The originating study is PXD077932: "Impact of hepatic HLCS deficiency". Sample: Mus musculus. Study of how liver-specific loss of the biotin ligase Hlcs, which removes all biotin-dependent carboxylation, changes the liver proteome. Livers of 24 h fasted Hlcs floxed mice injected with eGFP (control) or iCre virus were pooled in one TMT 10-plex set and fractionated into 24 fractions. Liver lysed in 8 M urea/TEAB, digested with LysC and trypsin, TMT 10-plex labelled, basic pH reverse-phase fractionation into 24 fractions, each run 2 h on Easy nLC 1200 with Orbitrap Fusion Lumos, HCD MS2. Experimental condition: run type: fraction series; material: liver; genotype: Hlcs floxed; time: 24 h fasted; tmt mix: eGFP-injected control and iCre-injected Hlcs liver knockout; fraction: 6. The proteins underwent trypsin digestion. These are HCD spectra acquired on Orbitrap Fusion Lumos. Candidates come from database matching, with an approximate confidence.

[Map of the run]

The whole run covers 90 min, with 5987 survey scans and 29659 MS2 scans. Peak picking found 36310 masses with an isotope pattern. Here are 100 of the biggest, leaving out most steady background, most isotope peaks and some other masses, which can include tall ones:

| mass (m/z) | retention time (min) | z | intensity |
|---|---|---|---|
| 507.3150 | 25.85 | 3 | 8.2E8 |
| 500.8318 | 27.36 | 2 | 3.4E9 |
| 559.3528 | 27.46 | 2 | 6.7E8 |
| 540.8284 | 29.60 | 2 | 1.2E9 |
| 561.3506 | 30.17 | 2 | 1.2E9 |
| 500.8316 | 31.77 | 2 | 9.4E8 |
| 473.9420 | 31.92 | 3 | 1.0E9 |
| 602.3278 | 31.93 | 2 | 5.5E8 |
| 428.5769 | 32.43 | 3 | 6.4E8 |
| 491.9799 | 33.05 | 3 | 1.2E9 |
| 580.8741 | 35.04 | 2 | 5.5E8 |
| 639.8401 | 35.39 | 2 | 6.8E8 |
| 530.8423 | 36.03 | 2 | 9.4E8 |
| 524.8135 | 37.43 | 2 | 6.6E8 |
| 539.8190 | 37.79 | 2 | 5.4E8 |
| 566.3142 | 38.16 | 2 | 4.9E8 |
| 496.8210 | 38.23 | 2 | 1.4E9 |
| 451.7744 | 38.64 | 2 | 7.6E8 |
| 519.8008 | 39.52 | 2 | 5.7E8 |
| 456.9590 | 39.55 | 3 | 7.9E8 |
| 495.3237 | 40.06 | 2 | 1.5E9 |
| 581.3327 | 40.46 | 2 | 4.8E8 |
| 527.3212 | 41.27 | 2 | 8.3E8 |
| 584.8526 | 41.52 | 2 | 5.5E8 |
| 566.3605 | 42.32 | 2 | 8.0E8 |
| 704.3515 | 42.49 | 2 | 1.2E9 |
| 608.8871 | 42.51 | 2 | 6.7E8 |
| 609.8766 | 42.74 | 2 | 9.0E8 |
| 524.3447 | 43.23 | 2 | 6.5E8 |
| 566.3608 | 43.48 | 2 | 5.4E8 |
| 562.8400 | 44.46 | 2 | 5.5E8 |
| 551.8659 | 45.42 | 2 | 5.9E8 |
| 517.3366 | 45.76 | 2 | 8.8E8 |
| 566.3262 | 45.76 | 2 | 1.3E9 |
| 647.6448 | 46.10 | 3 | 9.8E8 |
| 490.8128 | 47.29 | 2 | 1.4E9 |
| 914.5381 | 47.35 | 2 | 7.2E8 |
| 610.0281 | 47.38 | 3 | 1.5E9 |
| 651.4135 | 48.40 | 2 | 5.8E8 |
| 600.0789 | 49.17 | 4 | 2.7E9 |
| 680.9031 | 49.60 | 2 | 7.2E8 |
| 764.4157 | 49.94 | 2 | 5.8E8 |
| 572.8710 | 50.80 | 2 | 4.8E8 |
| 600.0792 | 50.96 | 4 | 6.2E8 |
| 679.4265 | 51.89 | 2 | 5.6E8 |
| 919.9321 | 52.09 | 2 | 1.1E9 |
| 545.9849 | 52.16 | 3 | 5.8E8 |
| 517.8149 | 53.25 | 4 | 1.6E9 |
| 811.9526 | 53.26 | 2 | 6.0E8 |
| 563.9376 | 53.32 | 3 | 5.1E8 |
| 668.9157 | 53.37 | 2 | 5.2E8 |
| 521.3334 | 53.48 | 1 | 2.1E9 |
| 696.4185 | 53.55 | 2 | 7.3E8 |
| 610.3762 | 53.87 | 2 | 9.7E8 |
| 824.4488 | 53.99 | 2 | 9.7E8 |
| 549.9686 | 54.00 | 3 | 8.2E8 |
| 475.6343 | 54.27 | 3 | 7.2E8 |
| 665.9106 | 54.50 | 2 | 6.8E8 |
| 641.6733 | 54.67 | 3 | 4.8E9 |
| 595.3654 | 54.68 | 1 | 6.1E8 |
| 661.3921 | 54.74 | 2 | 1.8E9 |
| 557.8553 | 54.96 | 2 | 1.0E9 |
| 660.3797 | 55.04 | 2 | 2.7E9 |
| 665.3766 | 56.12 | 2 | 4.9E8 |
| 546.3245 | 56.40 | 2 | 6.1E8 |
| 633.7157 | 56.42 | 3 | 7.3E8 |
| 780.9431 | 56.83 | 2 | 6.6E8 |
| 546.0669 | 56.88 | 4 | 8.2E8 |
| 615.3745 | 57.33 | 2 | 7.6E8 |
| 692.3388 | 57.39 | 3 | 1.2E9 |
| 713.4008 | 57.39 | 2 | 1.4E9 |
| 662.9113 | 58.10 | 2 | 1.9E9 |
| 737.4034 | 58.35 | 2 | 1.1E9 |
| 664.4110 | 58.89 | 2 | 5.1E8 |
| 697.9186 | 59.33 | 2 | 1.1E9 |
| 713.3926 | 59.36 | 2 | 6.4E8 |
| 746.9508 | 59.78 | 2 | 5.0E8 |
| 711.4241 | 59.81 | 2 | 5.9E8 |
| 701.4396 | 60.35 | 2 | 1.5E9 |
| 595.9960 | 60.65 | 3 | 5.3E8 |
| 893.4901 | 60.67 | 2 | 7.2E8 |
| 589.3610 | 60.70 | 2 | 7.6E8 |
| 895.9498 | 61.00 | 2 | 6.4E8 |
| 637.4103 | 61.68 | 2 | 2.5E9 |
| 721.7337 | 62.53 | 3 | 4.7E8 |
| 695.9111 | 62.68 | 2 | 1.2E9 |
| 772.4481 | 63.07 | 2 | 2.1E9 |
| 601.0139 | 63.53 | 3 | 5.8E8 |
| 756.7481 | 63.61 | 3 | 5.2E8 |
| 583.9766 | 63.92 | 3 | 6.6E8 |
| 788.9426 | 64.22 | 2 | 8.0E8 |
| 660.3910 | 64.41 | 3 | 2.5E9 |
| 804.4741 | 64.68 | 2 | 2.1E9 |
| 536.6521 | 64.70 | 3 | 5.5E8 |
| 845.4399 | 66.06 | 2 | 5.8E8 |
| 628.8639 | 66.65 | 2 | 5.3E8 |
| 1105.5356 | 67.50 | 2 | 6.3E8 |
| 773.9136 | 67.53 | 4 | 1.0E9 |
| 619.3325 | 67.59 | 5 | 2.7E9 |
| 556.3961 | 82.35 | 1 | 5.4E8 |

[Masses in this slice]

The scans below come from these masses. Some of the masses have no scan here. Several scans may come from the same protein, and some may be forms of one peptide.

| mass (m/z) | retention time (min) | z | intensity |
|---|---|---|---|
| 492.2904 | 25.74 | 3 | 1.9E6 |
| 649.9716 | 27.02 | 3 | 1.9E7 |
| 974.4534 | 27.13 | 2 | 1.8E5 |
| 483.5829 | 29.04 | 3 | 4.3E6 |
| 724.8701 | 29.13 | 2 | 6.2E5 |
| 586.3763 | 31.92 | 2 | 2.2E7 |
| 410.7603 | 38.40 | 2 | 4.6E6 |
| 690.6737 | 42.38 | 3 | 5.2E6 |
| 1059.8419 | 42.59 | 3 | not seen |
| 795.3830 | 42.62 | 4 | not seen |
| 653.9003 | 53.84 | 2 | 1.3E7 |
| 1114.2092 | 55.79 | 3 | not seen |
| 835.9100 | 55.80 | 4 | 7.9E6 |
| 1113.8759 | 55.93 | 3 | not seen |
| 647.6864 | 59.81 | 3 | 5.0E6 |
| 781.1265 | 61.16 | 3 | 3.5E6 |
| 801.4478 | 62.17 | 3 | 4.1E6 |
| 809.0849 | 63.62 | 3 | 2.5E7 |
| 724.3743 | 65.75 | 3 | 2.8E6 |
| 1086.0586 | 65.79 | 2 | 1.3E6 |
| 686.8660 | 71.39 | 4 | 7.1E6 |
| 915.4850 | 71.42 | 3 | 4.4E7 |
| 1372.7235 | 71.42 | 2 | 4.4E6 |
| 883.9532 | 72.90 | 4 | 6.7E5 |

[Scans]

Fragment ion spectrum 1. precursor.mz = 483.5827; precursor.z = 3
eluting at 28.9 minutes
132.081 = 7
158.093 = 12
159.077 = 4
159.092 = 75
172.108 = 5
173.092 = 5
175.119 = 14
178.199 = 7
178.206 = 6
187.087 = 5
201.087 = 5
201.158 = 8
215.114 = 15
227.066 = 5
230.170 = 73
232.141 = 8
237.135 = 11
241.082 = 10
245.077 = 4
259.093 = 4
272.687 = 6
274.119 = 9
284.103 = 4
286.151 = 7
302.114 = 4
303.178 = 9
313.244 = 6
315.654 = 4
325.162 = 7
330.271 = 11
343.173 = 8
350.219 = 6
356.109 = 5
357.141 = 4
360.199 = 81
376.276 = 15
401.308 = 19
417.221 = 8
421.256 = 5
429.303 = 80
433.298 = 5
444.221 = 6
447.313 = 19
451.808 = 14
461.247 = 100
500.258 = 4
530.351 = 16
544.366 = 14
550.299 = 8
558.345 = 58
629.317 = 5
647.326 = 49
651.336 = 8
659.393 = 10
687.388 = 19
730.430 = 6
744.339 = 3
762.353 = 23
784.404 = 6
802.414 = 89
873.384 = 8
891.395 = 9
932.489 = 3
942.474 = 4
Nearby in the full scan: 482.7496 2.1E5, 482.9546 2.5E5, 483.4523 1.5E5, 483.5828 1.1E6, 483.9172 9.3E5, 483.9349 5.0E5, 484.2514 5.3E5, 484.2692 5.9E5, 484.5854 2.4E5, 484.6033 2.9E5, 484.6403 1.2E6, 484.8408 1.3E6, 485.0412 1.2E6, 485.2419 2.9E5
Labelled peaks: 175.119 is y1 +R, 232.141 is y2 +G, 303.178 is y3 +A, 360.199 is y4 +G, 461.247 is y5 +T, 647.326 is y6 +W, 762.353 is y7 +D, 891.395 is y8 +E, 429.303 is b2 +K[TMT6plex]A, 558.345 is b3 +E, 687.388 is b4 +E, 802.414 is b5 +D, 158.093 is y1-NH3, 215.114 is y2-NH3, 286.151 is y3-NH3, 343.173 is y4-NH3, 444.221 is y5-NH3, 629.317 is y6-H2O, 315.654 is y6-NH3^2, 744.339 is y7-H2O, 873.384 is y8-H2O, 784.404 is b5-H2O, 330.271 is a1, 401.308 is a2, 530.351 is a3, 659.393 is a4, 159.077 is internal TG, 173.092 is internal AE-CO, 201.087 is internal AE, 227.066 is internal ED-H2O, 241.082 is internal EE-H2O, 245.077 is internal ED, 259.093 is internal EE, 274.119 is internal DW-CO, 302.114 is internal DW, 159.092 is imm W, 230.170 is intact tag
Peptide call: K[TMT6plex]AEEDWTGAGR
Certainty: 0.95
Close rivals: none close

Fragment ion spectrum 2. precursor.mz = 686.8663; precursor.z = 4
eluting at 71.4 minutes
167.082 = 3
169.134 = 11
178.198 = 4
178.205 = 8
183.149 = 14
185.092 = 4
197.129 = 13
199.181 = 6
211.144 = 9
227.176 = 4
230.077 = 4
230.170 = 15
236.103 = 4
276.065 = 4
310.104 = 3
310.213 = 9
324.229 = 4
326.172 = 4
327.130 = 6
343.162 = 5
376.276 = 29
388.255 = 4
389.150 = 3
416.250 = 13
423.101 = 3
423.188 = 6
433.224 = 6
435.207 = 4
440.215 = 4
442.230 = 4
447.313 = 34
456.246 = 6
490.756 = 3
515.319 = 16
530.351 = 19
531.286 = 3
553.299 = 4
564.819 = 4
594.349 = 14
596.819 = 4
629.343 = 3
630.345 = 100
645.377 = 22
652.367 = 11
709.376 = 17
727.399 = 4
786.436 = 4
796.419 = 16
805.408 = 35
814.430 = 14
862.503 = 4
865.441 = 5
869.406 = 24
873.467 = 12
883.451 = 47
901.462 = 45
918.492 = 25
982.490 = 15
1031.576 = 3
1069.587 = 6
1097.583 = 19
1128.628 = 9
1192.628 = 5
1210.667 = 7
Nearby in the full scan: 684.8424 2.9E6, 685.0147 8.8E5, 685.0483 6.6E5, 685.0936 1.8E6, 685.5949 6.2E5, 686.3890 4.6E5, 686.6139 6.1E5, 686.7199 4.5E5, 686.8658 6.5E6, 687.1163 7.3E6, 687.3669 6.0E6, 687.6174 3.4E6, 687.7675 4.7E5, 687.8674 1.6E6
Labelled peaks: 376.276 is y1 +K[TMT6plex], 447.313 is y2 +A, 594.349 is y3 +M[Oxidation], 709.376 is y4 +D, 869.406 is y5 +C[Carbamidomethyl], 435.207 is y5^2, 982.490 is y6 +L, 1192.628 is y8 +PI, 596.819 is y8^2, 416.250 is b1 +[TMT6plex]-W, 515.319 is b2 +V, 630.345 is b3 +D, 727.399 is b4 +P, 814.430 is b5 +S, 901.462 is b6 +S, 1097.583 is b8 +PV, 1210.667 is b9 +L, 530.351 is y3-CH4SO, 645.377 is y4-CH4SO, 805.408 is y5-CH4SO, 918.492 is y6-CH4SO, 1031.576 is y7-CH4SO, 1128.628 is y8-CH4SO, 564.819 is y8-CH4SO^2, 796.419 is b5-H2O, 883.451 is b6-H2O, 388.255 is a1, 786.436 is a5, 873.467 is a6, 1069.587 is a8, 167.082 is internal PS-H2O, 169.134 is internal PV-CO, 183.149 is internal PI-CO, 185.092 is internal PS, 197.129 is internal PV, 199.181 is internal LL-CO, 211.144 is internal PI, 227.176 is internal LL, 230.077 is internal ND, 276.065 is internal C[Carbamidomethyl]D, 310.213 is internal PVL, 324.229 is internal PIL, 326.172 is internal DPI, 327.130 is internal NDP, 343.162 is internal LND, 389.150 is internal LC[Carbamidomethyl]D, 423.101 is internal C[Carbamidomethyl]DM[Oxidation], 440.215 is internal LNDP, 456.246 is internal LLND, 652.367 is internal PVLLND, 230.170 is intact tag
Peptide call: [TMT6plex]-WVDPSSPVLLNDPILC[Carbamidomethyl]DM[Oxidation]AK[TMT6plex]
Certainty: 0.99
Close rivals: none close

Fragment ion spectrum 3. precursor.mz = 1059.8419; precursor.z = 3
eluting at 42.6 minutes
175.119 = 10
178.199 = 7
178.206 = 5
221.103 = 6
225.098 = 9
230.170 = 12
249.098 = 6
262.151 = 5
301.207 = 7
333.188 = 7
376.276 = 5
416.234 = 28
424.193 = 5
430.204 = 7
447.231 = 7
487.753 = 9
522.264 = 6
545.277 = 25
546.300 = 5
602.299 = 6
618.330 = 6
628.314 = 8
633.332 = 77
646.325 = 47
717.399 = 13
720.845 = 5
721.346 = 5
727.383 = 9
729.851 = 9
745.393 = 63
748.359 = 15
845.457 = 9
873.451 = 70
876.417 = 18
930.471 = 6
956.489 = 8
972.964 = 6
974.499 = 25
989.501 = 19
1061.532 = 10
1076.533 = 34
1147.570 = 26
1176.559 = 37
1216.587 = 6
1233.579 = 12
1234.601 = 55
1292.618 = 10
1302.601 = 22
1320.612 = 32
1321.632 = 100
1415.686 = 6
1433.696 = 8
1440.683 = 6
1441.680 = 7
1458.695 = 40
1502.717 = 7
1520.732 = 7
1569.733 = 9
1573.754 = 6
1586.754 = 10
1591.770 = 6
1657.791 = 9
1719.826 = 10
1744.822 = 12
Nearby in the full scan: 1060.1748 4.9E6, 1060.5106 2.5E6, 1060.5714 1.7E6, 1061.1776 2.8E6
Labelled peaks: 175.119 is y1 +R, 262.151 is y2 +S, 333.188 is y3 +A, 447.231 is y4 +N, 546.300 is y5 +V, 633.332 is y6 +S, 748.359 is y7 +D, 876.417 is y8 +Q, 989.501 is y9 +L, 1076.533 is y10 +S, 1147.570 is y11 +A, 1234.601 is y12 +S, 1321.632 is y13 +S, 1458.695 is y14 +H, 729.851 is y14^2, 1586.754 is y15 +Q, 1657.791 is y16 +A, 1744.822 is y17 +S, 972.964 is y19^2 +SI, 301.207 is b1 +[TMT6plex]-A, 416.234 is b2 +D, 545.277 is b3 +E, 646.325 is b4 +T, 745.393 is b5 +V, 873.451 is b6 +Q, 974.499 is b7 +T, 1061.532 is b8 +S, 1176.559 is b9 +D, 1233.579 is b10 +G, 1320.612 is b11 +S, 1433.696 is b12 +I, 1520.732 is b13 +S, 1591.770 is b14 +A, 1719.826 is b15 +Q, 430.204 is y4-NH3, 1216.587 is y12-H2O, 1440.683 is y14-H2O, 1441.680 is y14-NH3, 720.845 is y14-H2O^2, 1569.733 is y15-NH3, 628.314 is b4-H2O, 727.383 is b5-H2O, 956.489 is b7-H2O, 1302.601 is b11-H2O, 1415.686 is b12-H2O, 1502.717 is b13-H2O, 1573.754 is b14-H2O, 618.330 is a4, 717.399 is a5, 845.457 is a6, 1292.618 is a11, 225.098 is internal HS, 424.193 is internal SAQH, 230.170 is intact tag, 721.346 is y14-H2O^2 M+1
Peptide call: [TMT6plex]-ADETVQTSDGSISAQHSSASLQDSVNASR
Certainty: 0.99
Close rivals: none close

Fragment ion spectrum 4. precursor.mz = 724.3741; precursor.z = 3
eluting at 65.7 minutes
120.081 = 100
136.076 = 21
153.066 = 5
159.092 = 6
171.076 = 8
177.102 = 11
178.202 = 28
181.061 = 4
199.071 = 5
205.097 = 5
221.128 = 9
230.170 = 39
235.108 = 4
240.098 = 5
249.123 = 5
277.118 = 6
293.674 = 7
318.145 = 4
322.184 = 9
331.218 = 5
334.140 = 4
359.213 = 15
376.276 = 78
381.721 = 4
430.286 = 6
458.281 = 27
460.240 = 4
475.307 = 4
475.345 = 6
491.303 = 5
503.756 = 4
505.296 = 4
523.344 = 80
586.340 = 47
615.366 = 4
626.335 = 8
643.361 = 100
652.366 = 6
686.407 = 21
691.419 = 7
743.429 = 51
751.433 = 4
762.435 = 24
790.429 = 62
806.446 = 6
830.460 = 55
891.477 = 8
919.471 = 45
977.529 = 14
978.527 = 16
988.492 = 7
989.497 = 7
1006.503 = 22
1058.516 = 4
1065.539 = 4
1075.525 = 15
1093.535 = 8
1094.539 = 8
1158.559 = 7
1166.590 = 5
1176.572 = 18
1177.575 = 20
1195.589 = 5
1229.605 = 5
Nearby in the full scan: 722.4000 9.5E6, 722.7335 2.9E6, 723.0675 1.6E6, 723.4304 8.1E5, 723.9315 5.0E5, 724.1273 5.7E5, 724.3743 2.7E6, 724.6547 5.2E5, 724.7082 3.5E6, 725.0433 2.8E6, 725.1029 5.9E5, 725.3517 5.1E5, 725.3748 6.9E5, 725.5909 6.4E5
Labelled peaks: 376.276 is y1 +K[TMT6plex], 523.344 is y2 +F, 686.407 is y3 +Y, 743.429 is y4 +G, 830.460 is y5 +S, 977.529 is y6 +F, 359.213 is b1 +[TMT6plex]-E, 458.281 is b2 +V, 586.340 is b3 +Q, 643.361 is b4 +G, 790.429 is b5 +F, 919.471 is b6 +E, 1006.503 is b7 +S, 1093.535 is b8 +S, 626.335 is b4-NH3, 988.492 is b7-H2O, 1075.525 is b8-H2O, 1176.572 is b9-H2O, 331.218 is a1, 430.286 is a2, 615.366 is a4, 762.435 is a5, 891.477 is a6, 1065.539 is a8, 177.102 is internal GF-CO, 205.097 is internal GF, 221.128 is internal TF-CO, 235.108 is internal FS, 249.123 is internal TF, 277.118 is internal FE, 334.140 is internal GFE, 120.081 is imm F, 136.076 is imm Y, 230.170 is intact tag, 978.527 is y6 M+1, 989.497 is b7-H2O M+1, 1094.539 is b8 M+1, 1177.575 is b9-H2O M+1
Peptide call: [TMT6plex]-EVQGFESSTFSGYFK[TMT6plex]
Certainty: 0.99
Close rivals: none close

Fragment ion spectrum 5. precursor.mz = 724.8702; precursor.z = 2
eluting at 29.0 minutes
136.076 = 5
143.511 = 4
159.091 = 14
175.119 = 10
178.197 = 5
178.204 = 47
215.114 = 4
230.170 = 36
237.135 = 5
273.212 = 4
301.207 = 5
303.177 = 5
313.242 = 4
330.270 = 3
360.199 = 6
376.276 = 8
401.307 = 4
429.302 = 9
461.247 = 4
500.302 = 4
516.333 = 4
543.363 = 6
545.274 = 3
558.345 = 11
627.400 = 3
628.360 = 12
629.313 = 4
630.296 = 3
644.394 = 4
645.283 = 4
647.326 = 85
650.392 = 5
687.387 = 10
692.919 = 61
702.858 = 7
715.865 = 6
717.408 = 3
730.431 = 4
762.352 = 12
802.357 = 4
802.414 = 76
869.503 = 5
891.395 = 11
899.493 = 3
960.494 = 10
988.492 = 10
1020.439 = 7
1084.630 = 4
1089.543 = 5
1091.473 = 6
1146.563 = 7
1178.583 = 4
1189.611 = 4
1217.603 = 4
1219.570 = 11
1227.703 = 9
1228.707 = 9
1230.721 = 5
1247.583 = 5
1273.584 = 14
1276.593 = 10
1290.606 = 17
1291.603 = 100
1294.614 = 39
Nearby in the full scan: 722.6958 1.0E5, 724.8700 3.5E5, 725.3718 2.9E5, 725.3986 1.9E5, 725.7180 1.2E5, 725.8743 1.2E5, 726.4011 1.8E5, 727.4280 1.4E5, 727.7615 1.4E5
The same neutral mass as scan 1, in a different charge state and at about the same time. The peaks in common include that scan's b5, y1, y3, y4, y5, y6, y7 and y8.
Labelled peaks: 175.119 is y1 +R, 303.177 is y3 +AG, 360.199 is y4 +G, 461.247 is y5 +T, 647.326 is y6 +W, 762.352 is y7 +D, 891.395 is y8 +E, 1020.439 is y9 +E, 1091.473 is y10 +A, 429.302 is b2 +K[TMT6plex]A, 558.345 is b3 +E, 687.387 is b4 +E, 802.414 is b5 +D, 988.492 is b6 +W, 1089.543 is b7 +T, 545.274 is b7^2, 1146.563 is b8 +G, 1217.603 is b9 +A, 215.114 is y2-NH3, 629.313 is y6-H2O, 630.296 is y6-NH3, 330.270 is a1, 401.307 is a2, 960.494 is a6, 1189.611 is a9, 715.865 is precursor-H2O^2, 159.091 is imm W, 230.170 is intact tag
Peptide call: K[TMT6plex]AEEDWTGAGR
Certainty: 0.75
Close rivals: [TMT6plex]-KAEEDWTGAGR, 0.25
Same sequence; the site is what is uncertain.

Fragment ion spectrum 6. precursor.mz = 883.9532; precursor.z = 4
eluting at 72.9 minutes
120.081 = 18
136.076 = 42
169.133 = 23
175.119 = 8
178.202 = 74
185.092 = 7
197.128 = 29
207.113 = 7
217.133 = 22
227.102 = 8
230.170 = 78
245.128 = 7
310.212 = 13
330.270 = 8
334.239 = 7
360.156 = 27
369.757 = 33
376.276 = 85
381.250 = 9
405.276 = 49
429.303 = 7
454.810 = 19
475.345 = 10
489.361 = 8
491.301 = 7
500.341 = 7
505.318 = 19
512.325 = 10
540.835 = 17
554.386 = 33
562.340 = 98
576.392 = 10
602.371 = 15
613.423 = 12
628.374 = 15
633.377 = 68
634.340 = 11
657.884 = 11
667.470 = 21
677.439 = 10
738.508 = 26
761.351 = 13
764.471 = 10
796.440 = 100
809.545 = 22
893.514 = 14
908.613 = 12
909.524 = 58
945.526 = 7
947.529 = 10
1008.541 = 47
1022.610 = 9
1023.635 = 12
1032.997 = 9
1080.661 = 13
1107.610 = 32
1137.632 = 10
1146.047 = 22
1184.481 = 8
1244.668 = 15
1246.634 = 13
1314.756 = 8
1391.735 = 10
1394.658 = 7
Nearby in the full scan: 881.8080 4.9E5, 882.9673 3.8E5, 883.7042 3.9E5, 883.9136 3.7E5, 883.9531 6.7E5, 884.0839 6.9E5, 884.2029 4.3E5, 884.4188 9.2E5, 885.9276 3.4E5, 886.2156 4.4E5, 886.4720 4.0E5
Labelled peaks: none made
Peptide call: no reliable match

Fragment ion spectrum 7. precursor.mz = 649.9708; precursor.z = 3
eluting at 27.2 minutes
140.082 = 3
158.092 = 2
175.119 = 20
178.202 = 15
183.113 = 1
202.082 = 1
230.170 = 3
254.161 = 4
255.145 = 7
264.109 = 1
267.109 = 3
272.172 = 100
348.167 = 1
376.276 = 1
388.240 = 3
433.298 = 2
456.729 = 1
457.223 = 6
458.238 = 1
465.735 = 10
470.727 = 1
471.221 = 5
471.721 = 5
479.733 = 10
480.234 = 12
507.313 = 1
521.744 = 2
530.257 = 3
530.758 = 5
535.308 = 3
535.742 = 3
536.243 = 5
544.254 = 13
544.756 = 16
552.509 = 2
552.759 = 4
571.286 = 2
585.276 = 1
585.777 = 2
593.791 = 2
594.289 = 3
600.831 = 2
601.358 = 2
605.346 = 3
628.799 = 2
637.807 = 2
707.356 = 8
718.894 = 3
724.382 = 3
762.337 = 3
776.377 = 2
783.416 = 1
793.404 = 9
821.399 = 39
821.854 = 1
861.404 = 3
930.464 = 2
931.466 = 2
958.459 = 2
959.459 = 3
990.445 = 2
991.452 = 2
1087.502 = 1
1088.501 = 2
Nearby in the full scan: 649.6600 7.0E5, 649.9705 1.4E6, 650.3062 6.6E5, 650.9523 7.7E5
Labelled peaks: 175.119 is y1 +R, 272.172 is y2 +P, 762.337 is y7, 861.404 is y8 +V, 990.445 is y9 +E, 388.240 is b2 +[TMT6plex]-GT, 535.308 is b3 +F, 707.356 is b5 +DG, 821.399 is b6 +N, 958.459 is b7 +H, 479.733 is b7^2, 1087.502 is b8 +E, 544.254 is b8^2, 593.791 is b9^2 +V, 158.092 is y1-NH3, 254.161 is y2-H2O, 255.145 is y2-NH3, 470.727 is b7-H2O^2, 471.221 is b7-NH3^2, 535.742 is b8-NH3^2, 585.276 is b9-NH3^2, 507.313 is a3, 793.404 is a6, 930.464 is a7, 202.082 is internal SN, 267.109 is internal HE, 230.170 is intact tag, 471.721 is b7-NH3^2 M+1, 544.756 is b8^2 M+1, 585.777 is b9-NH3^2 M+1, 931.466 is a7 M+1, 991.452 is y9 M+1
Peptide call: [TMT6plex]-GTFDGNHEVSNSSDPR
Certainty: 0.99
Close rivals: none close

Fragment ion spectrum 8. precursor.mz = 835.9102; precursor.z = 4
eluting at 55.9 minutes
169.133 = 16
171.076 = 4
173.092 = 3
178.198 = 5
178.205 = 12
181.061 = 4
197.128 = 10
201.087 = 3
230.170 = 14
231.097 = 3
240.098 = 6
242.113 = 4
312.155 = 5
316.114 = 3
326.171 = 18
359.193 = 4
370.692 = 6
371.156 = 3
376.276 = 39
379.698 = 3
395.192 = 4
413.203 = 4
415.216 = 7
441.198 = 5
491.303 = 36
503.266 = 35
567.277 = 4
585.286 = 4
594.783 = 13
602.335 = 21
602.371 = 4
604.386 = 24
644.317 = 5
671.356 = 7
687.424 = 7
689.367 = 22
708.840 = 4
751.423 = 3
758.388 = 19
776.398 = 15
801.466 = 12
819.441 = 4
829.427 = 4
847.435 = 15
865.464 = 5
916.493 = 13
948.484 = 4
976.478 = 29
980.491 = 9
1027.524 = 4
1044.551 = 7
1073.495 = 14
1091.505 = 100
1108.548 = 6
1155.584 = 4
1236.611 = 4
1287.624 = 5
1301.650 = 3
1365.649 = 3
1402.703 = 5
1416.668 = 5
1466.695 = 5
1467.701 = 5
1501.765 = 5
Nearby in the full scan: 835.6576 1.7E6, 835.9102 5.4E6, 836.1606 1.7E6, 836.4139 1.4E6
Labelled peaks: 376.276 is y1 +K[TMT6plex], 491.303 is y2 +D, 604.386 is y3 +I, 751.423 is y4 +M[Oxidation], 865.464 is y5 +N, 980.491 is y6 +D, 1108.548 is y7 +Q, 1236.611 is y8 +Q, 1365.649 is y9 +E, 1466.695 is y10 +T, 503.266 is b3 +[TMT6plex]-GTD, 602.335 is b4 +V, 689.367 is b5 +S, 776.398 is b6 +S, 847.435 is b7 +A, 976.478 is b8 +E, 1091.505 is b9 +D, 1287.624 is b11 +PV, 1416.668 is b12 +E, 687.424 is y4-CH4SO, 801.466 is y5-CH4SO, 916.493 is y6-CH4SO, 1044.551 is y7-CH4SO, 1301.650 is y9-CH4SO, 1402.703 is y10-CH4SO, 1501.765 is y11-CH4SO, 1467.701 is y25-H2O^2, 671.356 is b5-H2O, 758.388 is b6-H2O, 829.427 is b7-H2O, 1073.495 is b9-H2O, 819.441 is a7, 948.484 is a8, 169.133 is internal PV-CO, 173.092 is internal TA, 197.128 is internal PV, 201.087 is internal AE, 231.097 is internal TE, 312.155 is internal DPV, 316.114 is internal AED, 326.171 is internal PVE, 359.193 is internal STAV, 413.203 is internal PVES, 441.198 is internal EDPV, 585.286 is internal PVESTA, 230.170 is intact tag
Peptide call: [TMT6plex]-GTDVSSAEDPVESTAVVTEQQDNM[Oxidation]IDK[TMT6plex] isolated at M+1
Certainty: 0.99
Close rivals: none close

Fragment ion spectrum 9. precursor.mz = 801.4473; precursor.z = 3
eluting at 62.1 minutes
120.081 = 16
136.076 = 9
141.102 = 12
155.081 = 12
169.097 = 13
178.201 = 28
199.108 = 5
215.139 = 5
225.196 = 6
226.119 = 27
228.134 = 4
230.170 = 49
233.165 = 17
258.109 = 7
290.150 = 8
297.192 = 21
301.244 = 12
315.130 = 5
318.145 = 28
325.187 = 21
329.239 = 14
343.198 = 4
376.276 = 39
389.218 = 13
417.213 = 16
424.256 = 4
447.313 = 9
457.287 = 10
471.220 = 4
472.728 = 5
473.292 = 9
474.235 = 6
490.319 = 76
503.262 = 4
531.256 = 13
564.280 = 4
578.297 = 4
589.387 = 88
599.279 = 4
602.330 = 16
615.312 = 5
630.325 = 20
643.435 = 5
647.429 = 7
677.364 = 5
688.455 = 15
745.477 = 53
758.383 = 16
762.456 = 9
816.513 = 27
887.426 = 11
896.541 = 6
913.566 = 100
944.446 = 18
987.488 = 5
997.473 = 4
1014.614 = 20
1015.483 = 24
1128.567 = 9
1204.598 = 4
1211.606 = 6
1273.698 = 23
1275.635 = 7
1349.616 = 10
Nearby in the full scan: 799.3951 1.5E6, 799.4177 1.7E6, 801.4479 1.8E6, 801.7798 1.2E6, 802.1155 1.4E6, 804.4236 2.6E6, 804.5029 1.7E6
Labelled peaks: 376.276 is y1 +K[TMT6plex], 490.319 is y2 +N, 589.387 is y3 +V, 688.455 is y4 +V, 745.477 is y5 +G, 816.513 is y6 +A, 913.566 is y7 +P, 457.287 is y7^2, 1014.614 is y8 +T, 578.297 is b5, 677.364 is b6 +V, 1204.598 is b12, 1275.635 is b13 +A, 473.292 is y2-NH3, 896.541 is y7-NH3, 233.165 is a2, 141.102 is internal PA-CO, 155.081 is internal PG, 169.097 is internal PA, 199.108 is internal TP, 215.139 is internal IT, 226.119 is internal PAG, 228.134 is internal VQ, 258.109 is internal QE, 315.130 is internal QEG, 318.145 is internal PGY, 325.187 is internal PAGV, 343.198 is internal GAIT, 417.213 is internal PGYV, 424.256 is internal PAGVV, 474.235 is internal PGYVG, 531.256 is internal PGYVGG, 120.081 is imm F, 136.076 is imm Y, 230.170 is intact tag
Peptide call: FLPGYVGGVQEGAITPAGVVNK[TMT6plex]
Certainty: 0.99
Close rivals: none close

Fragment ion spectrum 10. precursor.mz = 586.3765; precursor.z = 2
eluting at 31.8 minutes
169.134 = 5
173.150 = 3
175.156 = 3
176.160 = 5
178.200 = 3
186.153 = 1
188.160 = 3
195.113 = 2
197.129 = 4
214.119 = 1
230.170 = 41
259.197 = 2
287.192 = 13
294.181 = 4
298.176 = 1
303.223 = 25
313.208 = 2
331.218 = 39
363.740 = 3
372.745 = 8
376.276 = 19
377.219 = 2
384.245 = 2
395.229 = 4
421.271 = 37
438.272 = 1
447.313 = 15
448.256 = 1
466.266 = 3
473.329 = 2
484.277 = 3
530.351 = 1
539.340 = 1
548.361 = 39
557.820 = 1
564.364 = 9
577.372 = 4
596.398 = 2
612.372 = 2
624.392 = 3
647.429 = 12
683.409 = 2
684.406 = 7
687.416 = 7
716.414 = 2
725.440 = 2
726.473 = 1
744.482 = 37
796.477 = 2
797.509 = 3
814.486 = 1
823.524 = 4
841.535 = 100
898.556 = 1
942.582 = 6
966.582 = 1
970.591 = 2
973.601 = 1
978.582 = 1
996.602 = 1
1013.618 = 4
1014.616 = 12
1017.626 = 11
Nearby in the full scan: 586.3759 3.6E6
Labelled peaks: 376.276 is y1 +K[TMT6plex], 447.313 is y2 +A, 548.361 is y3 +T, 647.429 is y4 +V, 744.482 is y5 +P, 372.745 is y5^2, 841.535 is y6 +P, 421.271 is y6^2, 331.218 is b1 +[TMT6plex]-T, 624.392 is b4 +PPV, 725.440 is b5 +T, 796.477 is b6 +A, 530.351 is y3-H2O, 726.473 is y5-H2O, 363.740 is y5-H2O^2, 823.524 is y6-H2O, 303.223 is a1, 596.398 is a4, 577.372 is precursor-H2O^2, 169.134 is internal PV-CO, 195.113 is internal PP, 197.129 is internal PV, 294.181 is internal PPV, 298.176 is internal PVT, 395.229 is internal PPVT, 466.266 is internal PPVTA, 230.170 is intact tag
Peptide call: [TMT6plex]-TPPVTAK[TMT6plex]
Certainty: 0.99
Close rivals: none close

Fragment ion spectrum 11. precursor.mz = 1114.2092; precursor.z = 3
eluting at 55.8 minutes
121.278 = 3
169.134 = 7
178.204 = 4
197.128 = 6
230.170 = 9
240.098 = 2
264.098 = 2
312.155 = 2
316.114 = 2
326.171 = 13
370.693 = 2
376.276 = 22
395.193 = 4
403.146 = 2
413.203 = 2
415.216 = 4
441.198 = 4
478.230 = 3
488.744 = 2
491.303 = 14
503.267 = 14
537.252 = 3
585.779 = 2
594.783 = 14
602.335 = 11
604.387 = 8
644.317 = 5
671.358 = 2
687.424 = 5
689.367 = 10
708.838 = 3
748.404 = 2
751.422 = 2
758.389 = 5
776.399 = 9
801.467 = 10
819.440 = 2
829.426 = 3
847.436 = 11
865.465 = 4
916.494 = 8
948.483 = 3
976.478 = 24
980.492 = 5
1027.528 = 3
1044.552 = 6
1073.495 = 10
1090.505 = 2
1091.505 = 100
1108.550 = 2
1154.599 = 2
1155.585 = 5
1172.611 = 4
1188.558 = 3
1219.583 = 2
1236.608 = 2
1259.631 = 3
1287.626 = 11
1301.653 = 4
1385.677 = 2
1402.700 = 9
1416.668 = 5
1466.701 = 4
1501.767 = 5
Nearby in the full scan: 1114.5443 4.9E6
Labelled peaks: 376.276 is y1 +K[TMT6plex], 491.303 is y2 +D, 604.387 is y3 +I, 751.422 is y4 +M[Oxidation], 865.465 is y5 +N, 980.492 is y6 +D, 1108.550 is y7 +Q, 1236.608 is y8 +Q, 1466.701 is y10 +TE, 503.267 is b3 +[TMT6plex]-GTD, 602.335 is b4 +V, 689.367 is b5 +S, 776.399 is b6 +S, 847.436 is b7 +A, 976.478 is b8 +E, 1091.505 is b9 +D, 1188.558 is b10 +P, 1287.626 is b11 +V, 1416.668 is b12 +E, 687.424 is y4-CH4SO, 801.467 is y5-CH4SO, 916.494 is y6-CH4SO, 1044.552 is y7-CH4SO, 1172.611 is y8-CH4SO, 1219.583 is y8-NH3, 1301.653 is y9-CH4SO, 1402.700 is y10-CH4SO, 1501.767 is y11-CH4SO, 671.358 is b5-H2O, 758.389 is b6-H2O, 829.426 is b7-H2O, 1073.495 is b9-H2O, 748.404 is a6, 819.440 is a7, 948.483 is a8, 1259.631 is a11, 169.134 is internal PV-CO, 197.128 is internal PV, 312.155 is internal DPV, 316.114 is internal AED, 326.171 is internal PVE, 403.146 is internal SAED, 413.203 is internal PVES, 441.198 is internal EDPV, 230.170 is intact tag
Peptide call: [TMT6plex]-GTDVSSAEDPVESTAVVTEQQDNM[Oxidation]IDK[TMT6plex] isolated at M+1
Certainty: 0.99
Close rivals: none close

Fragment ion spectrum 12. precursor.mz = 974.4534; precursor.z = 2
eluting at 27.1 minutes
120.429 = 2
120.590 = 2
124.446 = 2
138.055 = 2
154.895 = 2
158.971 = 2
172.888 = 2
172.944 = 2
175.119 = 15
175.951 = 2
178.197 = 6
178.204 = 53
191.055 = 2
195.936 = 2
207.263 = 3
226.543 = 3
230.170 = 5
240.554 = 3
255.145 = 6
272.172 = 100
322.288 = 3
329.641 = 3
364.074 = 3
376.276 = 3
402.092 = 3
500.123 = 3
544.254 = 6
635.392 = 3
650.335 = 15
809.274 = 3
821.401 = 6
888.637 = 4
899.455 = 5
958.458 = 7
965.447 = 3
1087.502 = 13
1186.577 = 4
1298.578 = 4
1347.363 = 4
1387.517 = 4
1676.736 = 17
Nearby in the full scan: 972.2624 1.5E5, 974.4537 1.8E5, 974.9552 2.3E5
The same neutral mass as scan 7, in a different charge state and at about the same time. Recurring here: scan 7's b6, b7, b8, b8^2, y1 and y2.
Labelled peaks: 175.119 is y1 +R, 272.172 is y2 +P, 1298.578 is y12, 650.335 is b4, 821.401 is b6 +GN, 958.458 is b7 +H, 1087.502 is b8 +E, 544.254 is b8^2, 1186.577 is b9 +V, 1676.736 is b14, 255.145 is y2-NH3, 965.447 is precursor-H2O^2, 230.170 is intact tag
Peptide call: [TMT6plex]-GTFDGNHEVSNSSDPR
Certainty: 0.90
Close rivals: none close

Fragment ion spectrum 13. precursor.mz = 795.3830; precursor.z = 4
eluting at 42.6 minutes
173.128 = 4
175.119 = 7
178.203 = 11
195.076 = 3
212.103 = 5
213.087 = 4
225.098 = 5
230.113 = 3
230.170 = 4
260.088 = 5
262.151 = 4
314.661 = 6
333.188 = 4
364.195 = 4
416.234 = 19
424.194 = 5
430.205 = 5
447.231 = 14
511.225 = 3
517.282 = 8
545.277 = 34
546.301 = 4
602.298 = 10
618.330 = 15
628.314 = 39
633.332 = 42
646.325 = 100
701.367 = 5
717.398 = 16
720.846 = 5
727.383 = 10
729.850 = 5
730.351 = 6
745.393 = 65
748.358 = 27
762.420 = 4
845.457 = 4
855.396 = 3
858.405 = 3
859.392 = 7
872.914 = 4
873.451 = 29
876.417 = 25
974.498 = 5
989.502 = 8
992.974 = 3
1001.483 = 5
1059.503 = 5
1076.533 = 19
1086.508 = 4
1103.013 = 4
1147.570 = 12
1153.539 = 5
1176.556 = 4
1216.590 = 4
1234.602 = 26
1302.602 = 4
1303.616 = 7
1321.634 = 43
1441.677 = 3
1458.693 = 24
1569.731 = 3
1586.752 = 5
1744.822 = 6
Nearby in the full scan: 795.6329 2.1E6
Labelled peaks: 175.119 is y1 +R, 262.151 is y2 +S, 333.188 is y3 +A, 447.231 is y4 +N, 546.301 is y5 +V, 633.332 is y6 +S, 748.358 is y7 +D, 876.417 is y8 +Q, 989.502 is y9 +L, 1076.533 is y10 +S, 1147.570 is y11 +A, 1234.602 is y12 +S, 1321.634 is y13 +S, 1458.693 is y14 +H, 729.850 is y14^2, 1586.752 is y15 +Q, 1744.822 is y17 +SA, 872.914 is y17^2, 1001.483 is y20^2 +GSI, 416.234 is b2 +[TMT6plex]-AD, 545.277 is b3 +E, 646.325 is b4 +T, 745.393 is b5 +V, 873.451 is b6 +Q, 974.498 is b7 +T, 1176.556 is b9 +SD, 430.205 is y4-NH3, 730.351 is y7-H2O, 858.405 is y8-H2O, 859.392 is y8-NH3, 1059.503 is y10-NH3, 1216.590 is y12-H2O, 1303.616 is y13-H2O, 1441.677 is y14-NH3, 720.846 is y14-H2O^2, 1569.731 is y15-NH3, 992.974 is y20-NH3^2, 628.314 is b4-H2O, 727.383 is b5-H2O, 1302.602 is b11-H2O, 1086.508 is b20-NH3^2, 517.282 is a3, 618.330 is a4, 717.398 is a5, 845.457 is a6, 212.103 is internal QT-H2O, 225.098 is internal HS, 230.113 is internal QT, 260.088 is internal SDG, 424.194 is internal SAQH, 230.170 is intact tag
Peptide call: [TMT6plex]-ADETVQTSDGSISAQHSSASLQDSVNASR isolated at M+1
Certainty: 0.99
Close rivals: none close

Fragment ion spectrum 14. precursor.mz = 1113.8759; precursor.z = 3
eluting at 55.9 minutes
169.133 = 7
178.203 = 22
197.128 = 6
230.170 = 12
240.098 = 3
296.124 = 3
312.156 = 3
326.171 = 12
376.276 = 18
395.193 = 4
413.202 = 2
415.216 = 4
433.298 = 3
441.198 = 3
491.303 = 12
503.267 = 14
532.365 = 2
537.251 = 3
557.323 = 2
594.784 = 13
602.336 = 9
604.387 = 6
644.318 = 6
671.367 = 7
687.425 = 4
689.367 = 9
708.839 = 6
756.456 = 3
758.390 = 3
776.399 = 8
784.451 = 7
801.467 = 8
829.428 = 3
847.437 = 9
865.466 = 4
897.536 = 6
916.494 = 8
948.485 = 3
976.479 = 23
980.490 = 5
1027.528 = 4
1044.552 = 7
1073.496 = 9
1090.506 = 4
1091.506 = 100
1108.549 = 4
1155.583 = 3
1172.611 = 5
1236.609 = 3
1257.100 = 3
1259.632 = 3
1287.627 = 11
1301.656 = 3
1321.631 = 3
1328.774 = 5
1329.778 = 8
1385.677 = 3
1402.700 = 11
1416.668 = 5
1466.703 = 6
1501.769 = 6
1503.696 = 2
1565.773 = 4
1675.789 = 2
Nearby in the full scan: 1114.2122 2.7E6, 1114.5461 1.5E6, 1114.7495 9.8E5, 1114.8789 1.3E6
Labelled peaks: 376.276 is y1 +K[TMT6plex], 491.303 is y2 +D, 604.387 is y3 +I, 865.466 is y5 +NM[Oxidation], 980.490 is y6 +D, 1108.549 is y7 +Q, 1236.609 is y8 +Q, 1466.703 is y10 +TE, 1565.773 is y11 +V, 503.267 is b3 +[TMT6plex]-GTD, 602.336 is b4 +V, 689.367 is b5 +S, 776.399 is b6 +S, 847.437 is b7 +A, 976.479 is b8 +E, 1091.506 is b9 +D, 1287.627 is b11 +PV, 1416.668 is b12 +E, 1503.696 is b13 +S, 1675.789 is b15 +TA, 687.425 is y4-CH4SO, 801.467 is y5-CH4SO, 916.494 is y6-CH4SO, 1044.552 is y7-CH4SO, 1172.611 is y8-CH4SO, 1301.656 is y9-CH4SO, 1402.700 is y10-CH4SO, 1501.769 is y11-CH4SO, 758.390 is b6-H2O, 829.428 is b7-H2O, 1073.496 is b9-H2O, 948.485 is a8, 1259.632 is a11, 169.133 is internal PV-CO, 197.128 is internal PV, 312.156 is internal DPV, 326.171 is internal PVE, 413.202 is internal PVES, 441.198 is internal EDPV, 230.170 is intact tag
Peptide call: [TMT6plex]-GTDVSSAEDPVESTAVVTEQQDNM[Oxidation]IDK[TMT6plex]
Certainty: 0.99
Close rivals: none close

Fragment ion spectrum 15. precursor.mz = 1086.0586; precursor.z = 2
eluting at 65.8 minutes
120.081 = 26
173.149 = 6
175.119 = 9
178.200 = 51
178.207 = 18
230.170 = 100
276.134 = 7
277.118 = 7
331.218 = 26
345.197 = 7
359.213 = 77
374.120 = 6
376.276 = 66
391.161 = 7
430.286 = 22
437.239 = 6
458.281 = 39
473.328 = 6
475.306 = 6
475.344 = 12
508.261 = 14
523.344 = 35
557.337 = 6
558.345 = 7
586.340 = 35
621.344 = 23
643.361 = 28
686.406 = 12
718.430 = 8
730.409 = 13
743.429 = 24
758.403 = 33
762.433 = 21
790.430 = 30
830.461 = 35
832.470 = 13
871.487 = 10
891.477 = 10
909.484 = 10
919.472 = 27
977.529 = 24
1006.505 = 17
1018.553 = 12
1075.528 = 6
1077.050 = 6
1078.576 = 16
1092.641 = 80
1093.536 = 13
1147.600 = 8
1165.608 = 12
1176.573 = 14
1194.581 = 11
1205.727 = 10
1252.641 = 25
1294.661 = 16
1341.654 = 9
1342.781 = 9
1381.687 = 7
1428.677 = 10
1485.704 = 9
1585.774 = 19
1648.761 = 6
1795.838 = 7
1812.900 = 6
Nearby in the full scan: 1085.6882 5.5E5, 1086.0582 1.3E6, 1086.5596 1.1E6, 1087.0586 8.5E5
The same neutral mass as scan 4, in a different charge state and at about the same time. The peaks in common include that scan's b7, b8, y1, y2, y3, y4, y5 and y6.
Labelled peaks: 376.276 is y1 +K[TMT6plex], 523.344 is y2 +F, 686.406 is y3 +Y, 743.429 is y4 +G, 830.461 is y5 +S, 977.529 is y6 +F, 1078.576 is y7 +T, 1165.608 is y8 +S, 1252.641 is y9 +S, 1381.687 is y10 +E, 1585.774 is y12 +GF, 1812.900 is y14 +VQ, 359.213 is b1 +[TMT6plex]-E, 458.281 is b2 +V, 586.340 is b3 +Q, 643.361 is b4 +G, 790.430 is b5 +F, 919.472 is b6 +E, 1006.505 is b7 +S, 1093.536 is b8 +S, 1194.581 is b9 +T, 1341.654 is b10 +F, 1428.677 is b11 +S, 1485.704 is b12 +G, 1648.761 is b13 +Y, 1795.838 is b14 +F, 1147.600 is y8-H2O, 1075.528 is b8-H2O, 1176.573 is b9-H2O, 331.218 is a1, 430.286 is a2, 558.345 is a3, 762.433 is a5, 891.477 is a6, 1077.050 is precursor-H2O^2, 277.118 is internal FE, 120.081 is imm F, 230.170 is intact tag
Peptide call: [TMT6plex]-EVQGFESSTFSGYFK[TMT6plex]
Certainty: 0.99
Close rivals: none close

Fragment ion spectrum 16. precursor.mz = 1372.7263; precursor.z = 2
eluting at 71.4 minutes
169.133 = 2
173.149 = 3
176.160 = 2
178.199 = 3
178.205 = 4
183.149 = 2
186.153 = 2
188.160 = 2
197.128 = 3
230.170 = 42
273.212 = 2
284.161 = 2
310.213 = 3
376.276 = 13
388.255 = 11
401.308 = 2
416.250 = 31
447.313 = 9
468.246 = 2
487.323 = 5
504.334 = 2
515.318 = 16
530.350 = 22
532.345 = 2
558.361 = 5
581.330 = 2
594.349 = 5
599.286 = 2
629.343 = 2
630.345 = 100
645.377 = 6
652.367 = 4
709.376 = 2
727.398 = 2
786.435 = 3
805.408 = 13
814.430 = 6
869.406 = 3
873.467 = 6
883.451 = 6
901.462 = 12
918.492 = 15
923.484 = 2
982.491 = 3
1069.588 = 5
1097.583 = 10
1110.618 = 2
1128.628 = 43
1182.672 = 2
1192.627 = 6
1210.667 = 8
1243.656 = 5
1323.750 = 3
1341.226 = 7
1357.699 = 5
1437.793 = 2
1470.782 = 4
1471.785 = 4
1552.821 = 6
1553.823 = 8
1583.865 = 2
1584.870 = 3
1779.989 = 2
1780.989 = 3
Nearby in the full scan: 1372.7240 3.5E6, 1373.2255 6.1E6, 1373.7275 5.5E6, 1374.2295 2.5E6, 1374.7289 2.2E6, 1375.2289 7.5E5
The same neutral mass as scan 2, at another charge and at about the same time. Shared peaks include scan 2's b9, y1, y2, y3, y4, y5, y6 and y8.
Labelled peaks: 376.276 is y1 +K[TMT6plex], 447.313 is y2 +A, 594.349 is y3 +M[Oxidation], 709.376 is y4 +D, 869.406 is y5 +C[Carbamidomethyl], 982.491 is y6 +L, 1192.627 is y8 +PI, 416.250 is b1 +[TMT6plex]-W, 515.318 is b2 +V, 630.345 is b3 +D, 727.398 is b4 +P, 814.430 is b5 +S, 901.462 is b6 +S, 1097.583 is b8 +PV, 1210.667 is b9 +L, 1323.750 is b10 +L, 1437.793 is b11 +N, 1552.821 is b12 +D, 530.350 is y3-CH4SO, 645.377 is y4-CH4SO, 805.408 is y5-CH4SO, 918.492 is y6-CH4SO, 1128.628 is y8-CH4SO, 1243.656 is y9-CH4SO, 1357.699 is y10-CH4SO, 1470.782 is y11-CH4SO, 1583.865 is y12-CH4SO, 1779.989 is y14-CH4SO, 883.451 is b6-H2O, 388.255 is a1, 487.323 is a2, 786.435 is a5, 873.467 is a6, 1069.588 is a8, 1182.672 is a9, 169.133 is internal PV-CO, 197.128 is internal PV, 284.161 is internal SPV, 310.213 is internal PVL, 468.246 is internal PSSPV, 581.330 is internal PSSPVL, 599.286 is internal PILC[Carbamidomethyl]D, 652.367 is internal PVLLND, 230.170 is intact tag, 1471.785 is y11-CH4SO M+1, 1553.823 is b12 M+1, 1584.870 is y12-CH4SO M+1, 1780.989 is y14-CH4SO M+1
Peptide call: [TMT6plex]-WVDPSSPVLLNDPILC[Carbamidomethyl]DM[Oxidation]AK[TMT6plex]
Certainty: 0.99
Close rivals: none close

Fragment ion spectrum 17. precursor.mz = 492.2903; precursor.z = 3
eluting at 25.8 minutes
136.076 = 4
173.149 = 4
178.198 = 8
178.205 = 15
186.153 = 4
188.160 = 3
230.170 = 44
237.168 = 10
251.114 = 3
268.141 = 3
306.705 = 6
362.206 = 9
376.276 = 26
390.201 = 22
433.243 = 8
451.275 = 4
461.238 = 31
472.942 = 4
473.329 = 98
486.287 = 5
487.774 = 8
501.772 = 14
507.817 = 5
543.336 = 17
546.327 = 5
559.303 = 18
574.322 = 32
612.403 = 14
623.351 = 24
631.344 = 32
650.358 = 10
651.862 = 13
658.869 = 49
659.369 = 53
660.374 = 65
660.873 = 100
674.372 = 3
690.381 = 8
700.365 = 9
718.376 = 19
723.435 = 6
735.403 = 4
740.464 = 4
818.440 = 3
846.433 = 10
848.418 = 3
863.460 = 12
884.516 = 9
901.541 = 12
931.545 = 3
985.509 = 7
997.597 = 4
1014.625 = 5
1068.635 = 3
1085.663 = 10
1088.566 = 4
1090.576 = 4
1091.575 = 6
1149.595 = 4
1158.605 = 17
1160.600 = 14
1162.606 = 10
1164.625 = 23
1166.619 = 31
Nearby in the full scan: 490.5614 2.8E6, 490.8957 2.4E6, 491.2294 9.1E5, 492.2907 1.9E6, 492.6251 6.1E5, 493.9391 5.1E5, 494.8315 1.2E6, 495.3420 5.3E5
Labelled peaks: 376.276 is y1 +K[TMT6plex], 473.329 is y2 +P, 237.168 is y2^2, 901.541 is y6, 451.275 is y6^2, 1014.625 is y7 +L, 507.817 is y7^2, 1085.663 is y8 +A, 543.336 is y8^2, 390.201 is b1 +[TMT6plex]-C[Carbamidomethyl], 461.238 is b2 +A, 574.322 is b3 +L, 631.344 is b4 +G, 718.376 is b5 +S, 846.433 is b6 +Q, 501.772 is b7^2 +R, 612.403 is y3-NH3, 306.705 is y3-NH3^2, 740.464 is y4-NH3, 884.516 is y6-NH3, 997.597 is y7-NH3, 1068.635 is y8-NH3, 700.365 is b5-H2O, 985.509 is b7-NH3, 362.206 is a1, 433.243 is a2, 546.327 is a3, 690.381 is a5, 818.440 is a6, 486.287 is precursor-H2O^3, 230.170 is intact tag
Peptide call: [TMT6plex]-C[Carbamidomethyl]ALGSQRPK[TMT6plex]
Certainty: 0.99
Close rivals: none close

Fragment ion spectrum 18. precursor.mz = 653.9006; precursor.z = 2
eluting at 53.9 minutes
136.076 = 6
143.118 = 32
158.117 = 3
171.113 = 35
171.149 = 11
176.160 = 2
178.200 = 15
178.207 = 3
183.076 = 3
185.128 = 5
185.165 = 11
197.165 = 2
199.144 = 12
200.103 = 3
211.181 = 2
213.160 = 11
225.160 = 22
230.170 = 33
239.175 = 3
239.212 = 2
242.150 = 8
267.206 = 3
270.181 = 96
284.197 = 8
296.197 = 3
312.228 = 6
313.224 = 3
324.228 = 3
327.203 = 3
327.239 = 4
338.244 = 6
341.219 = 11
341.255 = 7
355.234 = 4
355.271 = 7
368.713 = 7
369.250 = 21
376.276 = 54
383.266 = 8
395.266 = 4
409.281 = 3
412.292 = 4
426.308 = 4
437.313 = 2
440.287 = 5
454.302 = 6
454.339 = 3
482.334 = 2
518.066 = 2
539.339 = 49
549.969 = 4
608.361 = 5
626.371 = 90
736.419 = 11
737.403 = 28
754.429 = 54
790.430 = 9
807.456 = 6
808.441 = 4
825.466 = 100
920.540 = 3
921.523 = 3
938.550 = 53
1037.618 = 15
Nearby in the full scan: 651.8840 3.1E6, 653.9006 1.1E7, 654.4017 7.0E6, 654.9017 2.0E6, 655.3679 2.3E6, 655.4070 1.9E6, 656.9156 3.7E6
Labelled peaks: 376.276 is y1 +K[TMT6plex], 539.339 is y2 +Y, 626.371 is y3 +S, 754.429 is y4 +Q, 825.466 is y5 +A, 938.550 is y6 +L, 1037.618 is y7 +V, 171.113 is b2 +GI, 270.181 is b3 +V, 369.250 is b4 +V, 482.334 is b5 +L, 608.361 is y3-H2O, 736.419 is y4-H2O, 737.403 is y4-NH3, 807.456 is y5-H2O, 808.441 is y5-NH3, 920.540 is y6-H2O, 921.523 is y6-NH3, 143.118 is a2, 341.255 is a4, 454.339 is a5, 171.149 is internal VV-CO, 185.128 is internal LA, 185.165 is internal IV-CO, 199.144 is internal VV, 200.103 is internal AQ, 213.160 is internal IV, 284.197 is internal VLA, 312.228 is internal IVV, 383.266 is internal VVLA, 136.076 is imm Y, 230.170 is intact tag
Peptide call: GIVVLAQSYK[TMT6plex]
Certainty: 0.99
Close rivals: none close

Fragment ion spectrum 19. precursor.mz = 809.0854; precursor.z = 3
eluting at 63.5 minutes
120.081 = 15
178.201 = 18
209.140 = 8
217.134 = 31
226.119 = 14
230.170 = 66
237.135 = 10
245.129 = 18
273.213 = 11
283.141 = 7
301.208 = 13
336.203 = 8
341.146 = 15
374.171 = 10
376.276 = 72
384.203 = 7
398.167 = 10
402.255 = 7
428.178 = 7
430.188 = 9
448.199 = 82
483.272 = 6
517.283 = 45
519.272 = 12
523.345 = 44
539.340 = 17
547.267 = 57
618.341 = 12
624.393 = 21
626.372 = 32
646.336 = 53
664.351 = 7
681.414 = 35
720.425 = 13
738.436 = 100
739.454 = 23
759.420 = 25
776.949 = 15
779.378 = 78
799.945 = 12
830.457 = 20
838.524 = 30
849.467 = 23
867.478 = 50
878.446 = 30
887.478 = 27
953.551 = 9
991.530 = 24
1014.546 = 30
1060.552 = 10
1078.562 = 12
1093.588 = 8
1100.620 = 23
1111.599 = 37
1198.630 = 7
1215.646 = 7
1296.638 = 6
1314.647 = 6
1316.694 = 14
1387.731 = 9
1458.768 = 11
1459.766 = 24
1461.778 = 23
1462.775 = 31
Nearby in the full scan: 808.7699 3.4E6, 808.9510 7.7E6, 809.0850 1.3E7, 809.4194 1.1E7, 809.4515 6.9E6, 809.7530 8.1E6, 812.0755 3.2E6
Labelled peaks: 376.276 is y1 +K[TMT6plex], 523.345 is y2 +F, 624.393 is y3 +T, 681.414 is y4 +G, 738.436 is y5 +G, 867.478 is y6 +E, 1014.546 is y7 +F, 1111.599 is y8 +P, 1198.630 is y9 +S, 448.199 is b3 +YFH, 547.267 is b4 +V, 646.336 is b5 +V, 759.420 is b6 +I, 830.457 is b7 +A, 887.478 is b8 +G, 1314.647 is b12, 720.425 is y5-H2O, 849.467 is y6-H2O, 1093.588 is y8-H2O, 430.188 is b3-H2O, 1296.638 is b12-H2O, 283.141 is a2, 519.272 is a4, 618.341 is a5, 209.140 is internal HV-CO, 217.134 is internal PF-CO, 226.119 is internal PQ, 237.135 is internal HV, 245.129 is internal PF, 336.203 is internal HVV, 341.146 is internal PQD, 374.171 is internal PFE, 384.203 is internal FHV, 398.167 is internal GPQD, 428.178 is internal PQDS, 483.272 is internal FHVV, 120.081 is imm F, 230.170 is intact tag
Peptide call: YFHVVIAGPQDSPFEGGTFK[TMT6plex]
Certainty: 0.99
Close rivals: none close

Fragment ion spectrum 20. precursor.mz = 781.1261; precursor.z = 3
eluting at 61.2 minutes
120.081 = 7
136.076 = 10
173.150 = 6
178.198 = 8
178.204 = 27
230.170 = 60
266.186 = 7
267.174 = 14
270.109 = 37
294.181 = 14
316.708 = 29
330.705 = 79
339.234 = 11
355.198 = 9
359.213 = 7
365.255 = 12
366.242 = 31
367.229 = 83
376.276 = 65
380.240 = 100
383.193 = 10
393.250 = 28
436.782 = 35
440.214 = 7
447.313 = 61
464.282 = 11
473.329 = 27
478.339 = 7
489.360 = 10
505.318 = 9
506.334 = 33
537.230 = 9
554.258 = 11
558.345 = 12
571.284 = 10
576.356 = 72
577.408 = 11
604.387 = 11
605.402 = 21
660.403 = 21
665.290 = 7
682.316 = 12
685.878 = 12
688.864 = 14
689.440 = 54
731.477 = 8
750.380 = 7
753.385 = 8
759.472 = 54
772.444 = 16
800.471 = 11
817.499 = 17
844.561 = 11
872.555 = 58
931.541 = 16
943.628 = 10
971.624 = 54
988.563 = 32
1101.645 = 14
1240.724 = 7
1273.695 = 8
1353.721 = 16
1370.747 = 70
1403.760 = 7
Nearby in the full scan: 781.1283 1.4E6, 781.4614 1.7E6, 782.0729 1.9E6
Labelled peaks: 376.276 is y1 +K[TMT6plex], 447.313 is y2 +A, 576.356 is y3 +E, 689.440 is y4 +L, 817.499 is y5 +Q, 931.541 is y6 +N, 988.563 is y7 +G, 1101.645 is y8 +L, 1273.695 is y10 +GD, 1370.747 is y11 +P, 685.878 is y11^2, 367.229 is b1 +[TMT6plex]-H, 464.282 is b2 +P, 660.403 is b4 +PV, 330.705 is b4^2, 759.472 is b5 +V, 380.240 is b5^2, 872.555 is b6 +L, 436.782 is b6^2, 971.624 is b7 +V, 1240.724 is b10 +PGD, 558.345 is y3-H2O, 800.471 is y5-NH3, 1353.721 is y11-NH3, 339.234 is a1, 731.477 is a5, 844.561 is a6, 943.628 is a7, 270.109 is internal PGD, 294.181 is internal PPV, 383.193 is internal PGDL, 393.250 is internal PPVV, 440.214 is internal PGDLG, 506.334 is internal PPVVL, 554.258 is internal PGDLGN, 605.402 is internal PPVVLV, 230.170 is intact tag
Peptide call: [TMT6plex]-HPPVVLVPGDLGNQLEAK[TMT6plex]
Certainty: 0.99
Close rivals: none close

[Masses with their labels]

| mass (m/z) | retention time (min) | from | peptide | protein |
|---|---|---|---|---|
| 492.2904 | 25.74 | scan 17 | [TMT6plex]-C[Carbamidomethyl]ALGSQRPK[TMT6plex] | Akr1c19 |
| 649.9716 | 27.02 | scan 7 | [TMT6plex]-GTFDGNHEVSNSSDPR | Cobll1 |
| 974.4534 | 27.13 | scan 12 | [TMT6plex]-GTFDGNHEVSNSSDPR | Cobll1 |
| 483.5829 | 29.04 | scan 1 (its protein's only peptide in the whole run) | K[TMT6plex]AEEDWTGAGR | Cyp4v2 (rests on one peptide) |
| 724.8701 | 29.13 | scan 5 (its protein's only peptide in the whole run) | K[TMT6plex]AEEDWTGAGR (site uncertain) | Cyp4v2 (rests on one peptide) |
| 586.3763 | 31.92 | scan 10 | [TMT6plex]-TPPVTAK[TMT6plex] | Dhcr7 |
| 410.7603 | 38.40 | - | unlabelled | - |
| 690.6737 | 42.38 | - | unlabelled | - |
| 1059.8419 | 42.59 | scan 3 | [TMT6plex]-ADETVQTSDGSISAQHSSASLQDSVNASR | Cobll1 |
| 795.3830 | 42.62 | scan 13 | [TMT6plex]-ADETVQTSDGSISAQHSSASLQDSVNASR isolated at M+1 | Cobll1 |
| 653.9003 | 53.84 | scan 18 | GIVVLAQSYK[TMT6plex] | Akr1c19 |
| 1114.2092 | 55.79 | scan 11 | [TMT6plex]-GTDVSSAEDPVESTAVVTEQQDNM[Oxidation]IDK[TMT6plex] isolated at M+1 | Cobll1 |
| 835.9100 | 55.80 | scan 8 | [TMT6plex]-GTDVSSAEDPVESTAVVTEQQDNM[Oxidation]IDK[TMT6plex] isolated at M+1 | Cobll1 |
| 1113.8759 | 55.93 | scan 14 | [TMT6plex]-GTDVSSAEDPVESTAVVTEQQDNM[Oxidation]IDK[TMT6plex] | Cobll1 |
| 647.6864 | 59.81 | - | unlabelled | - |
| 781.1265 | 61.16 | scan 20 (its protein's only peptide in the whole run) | [TMT6plex]-HPPVVLVPGDLGNQLEAK[TMT6plex] | Pla2g15 (rests on one peptide) |
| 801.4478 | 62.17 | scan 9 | FLPGYVGGVQEGAITPAGVVNK[TMT6plex] | Dhcr7 |
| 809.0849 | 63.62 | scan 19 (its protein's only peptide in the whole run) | YFHVVIAGPQDSPFEGGTFK[TMT6plex] | Ube2n (rests on one peptide) |
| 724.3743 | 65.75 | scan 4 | [TMT6plex]-EVQGFESSTFSGYFK[TMT6plex] | Gsn |
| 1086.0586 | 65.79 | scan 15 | [TMT6plex]-EVQGFESSTFSGYFK[TMT6plex] | Gsn |
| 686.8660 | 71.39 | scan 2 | [TMT6plex]-WVDPSSPVLLNDPILC[Carbamidomethyl]DM[Oxidation]AK[TMT6plex] | Akr1c19 |
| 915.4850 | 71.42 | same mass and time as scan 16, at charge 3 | [TMT6plex]-WVDPSSPVLLNDPILC[Carbamidomethyl]DM[Oxidation]AK[TMT6plex] | Akr1c19 |
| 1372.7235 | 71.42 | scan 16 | [TMT6plex]-WVDPSSPVLLNDPILC[Carbamidomethyl]DM[Oxidation]AK[TMT6plex] | Akr1c19 |
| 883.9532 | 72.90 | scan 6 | unlabelled | - |

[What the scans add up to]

- Scans 2, 16, 17 and 18: 3 peptides of Aldo-keto reductase family 1, member C19 (Akr1c19, G3X9Y6). These scans cover residues 217-225, 227-246 and 264-273 of its 323 residues.
- Scans 3, 7, 8, 11, 12, 13 and 14: 3 peptides of Cordon-bleu protein-like 1 (Cobll1, Q3UMF0). These scans cover residues 74-100 and 695-739 of its 1273 residues.
- Scans 9 and 10: 2 peptides of 7-dehydrocholesterol reductase (Dhcr7, O88455). These scans cover residues 85-91 and 117-138 of its 471 residues.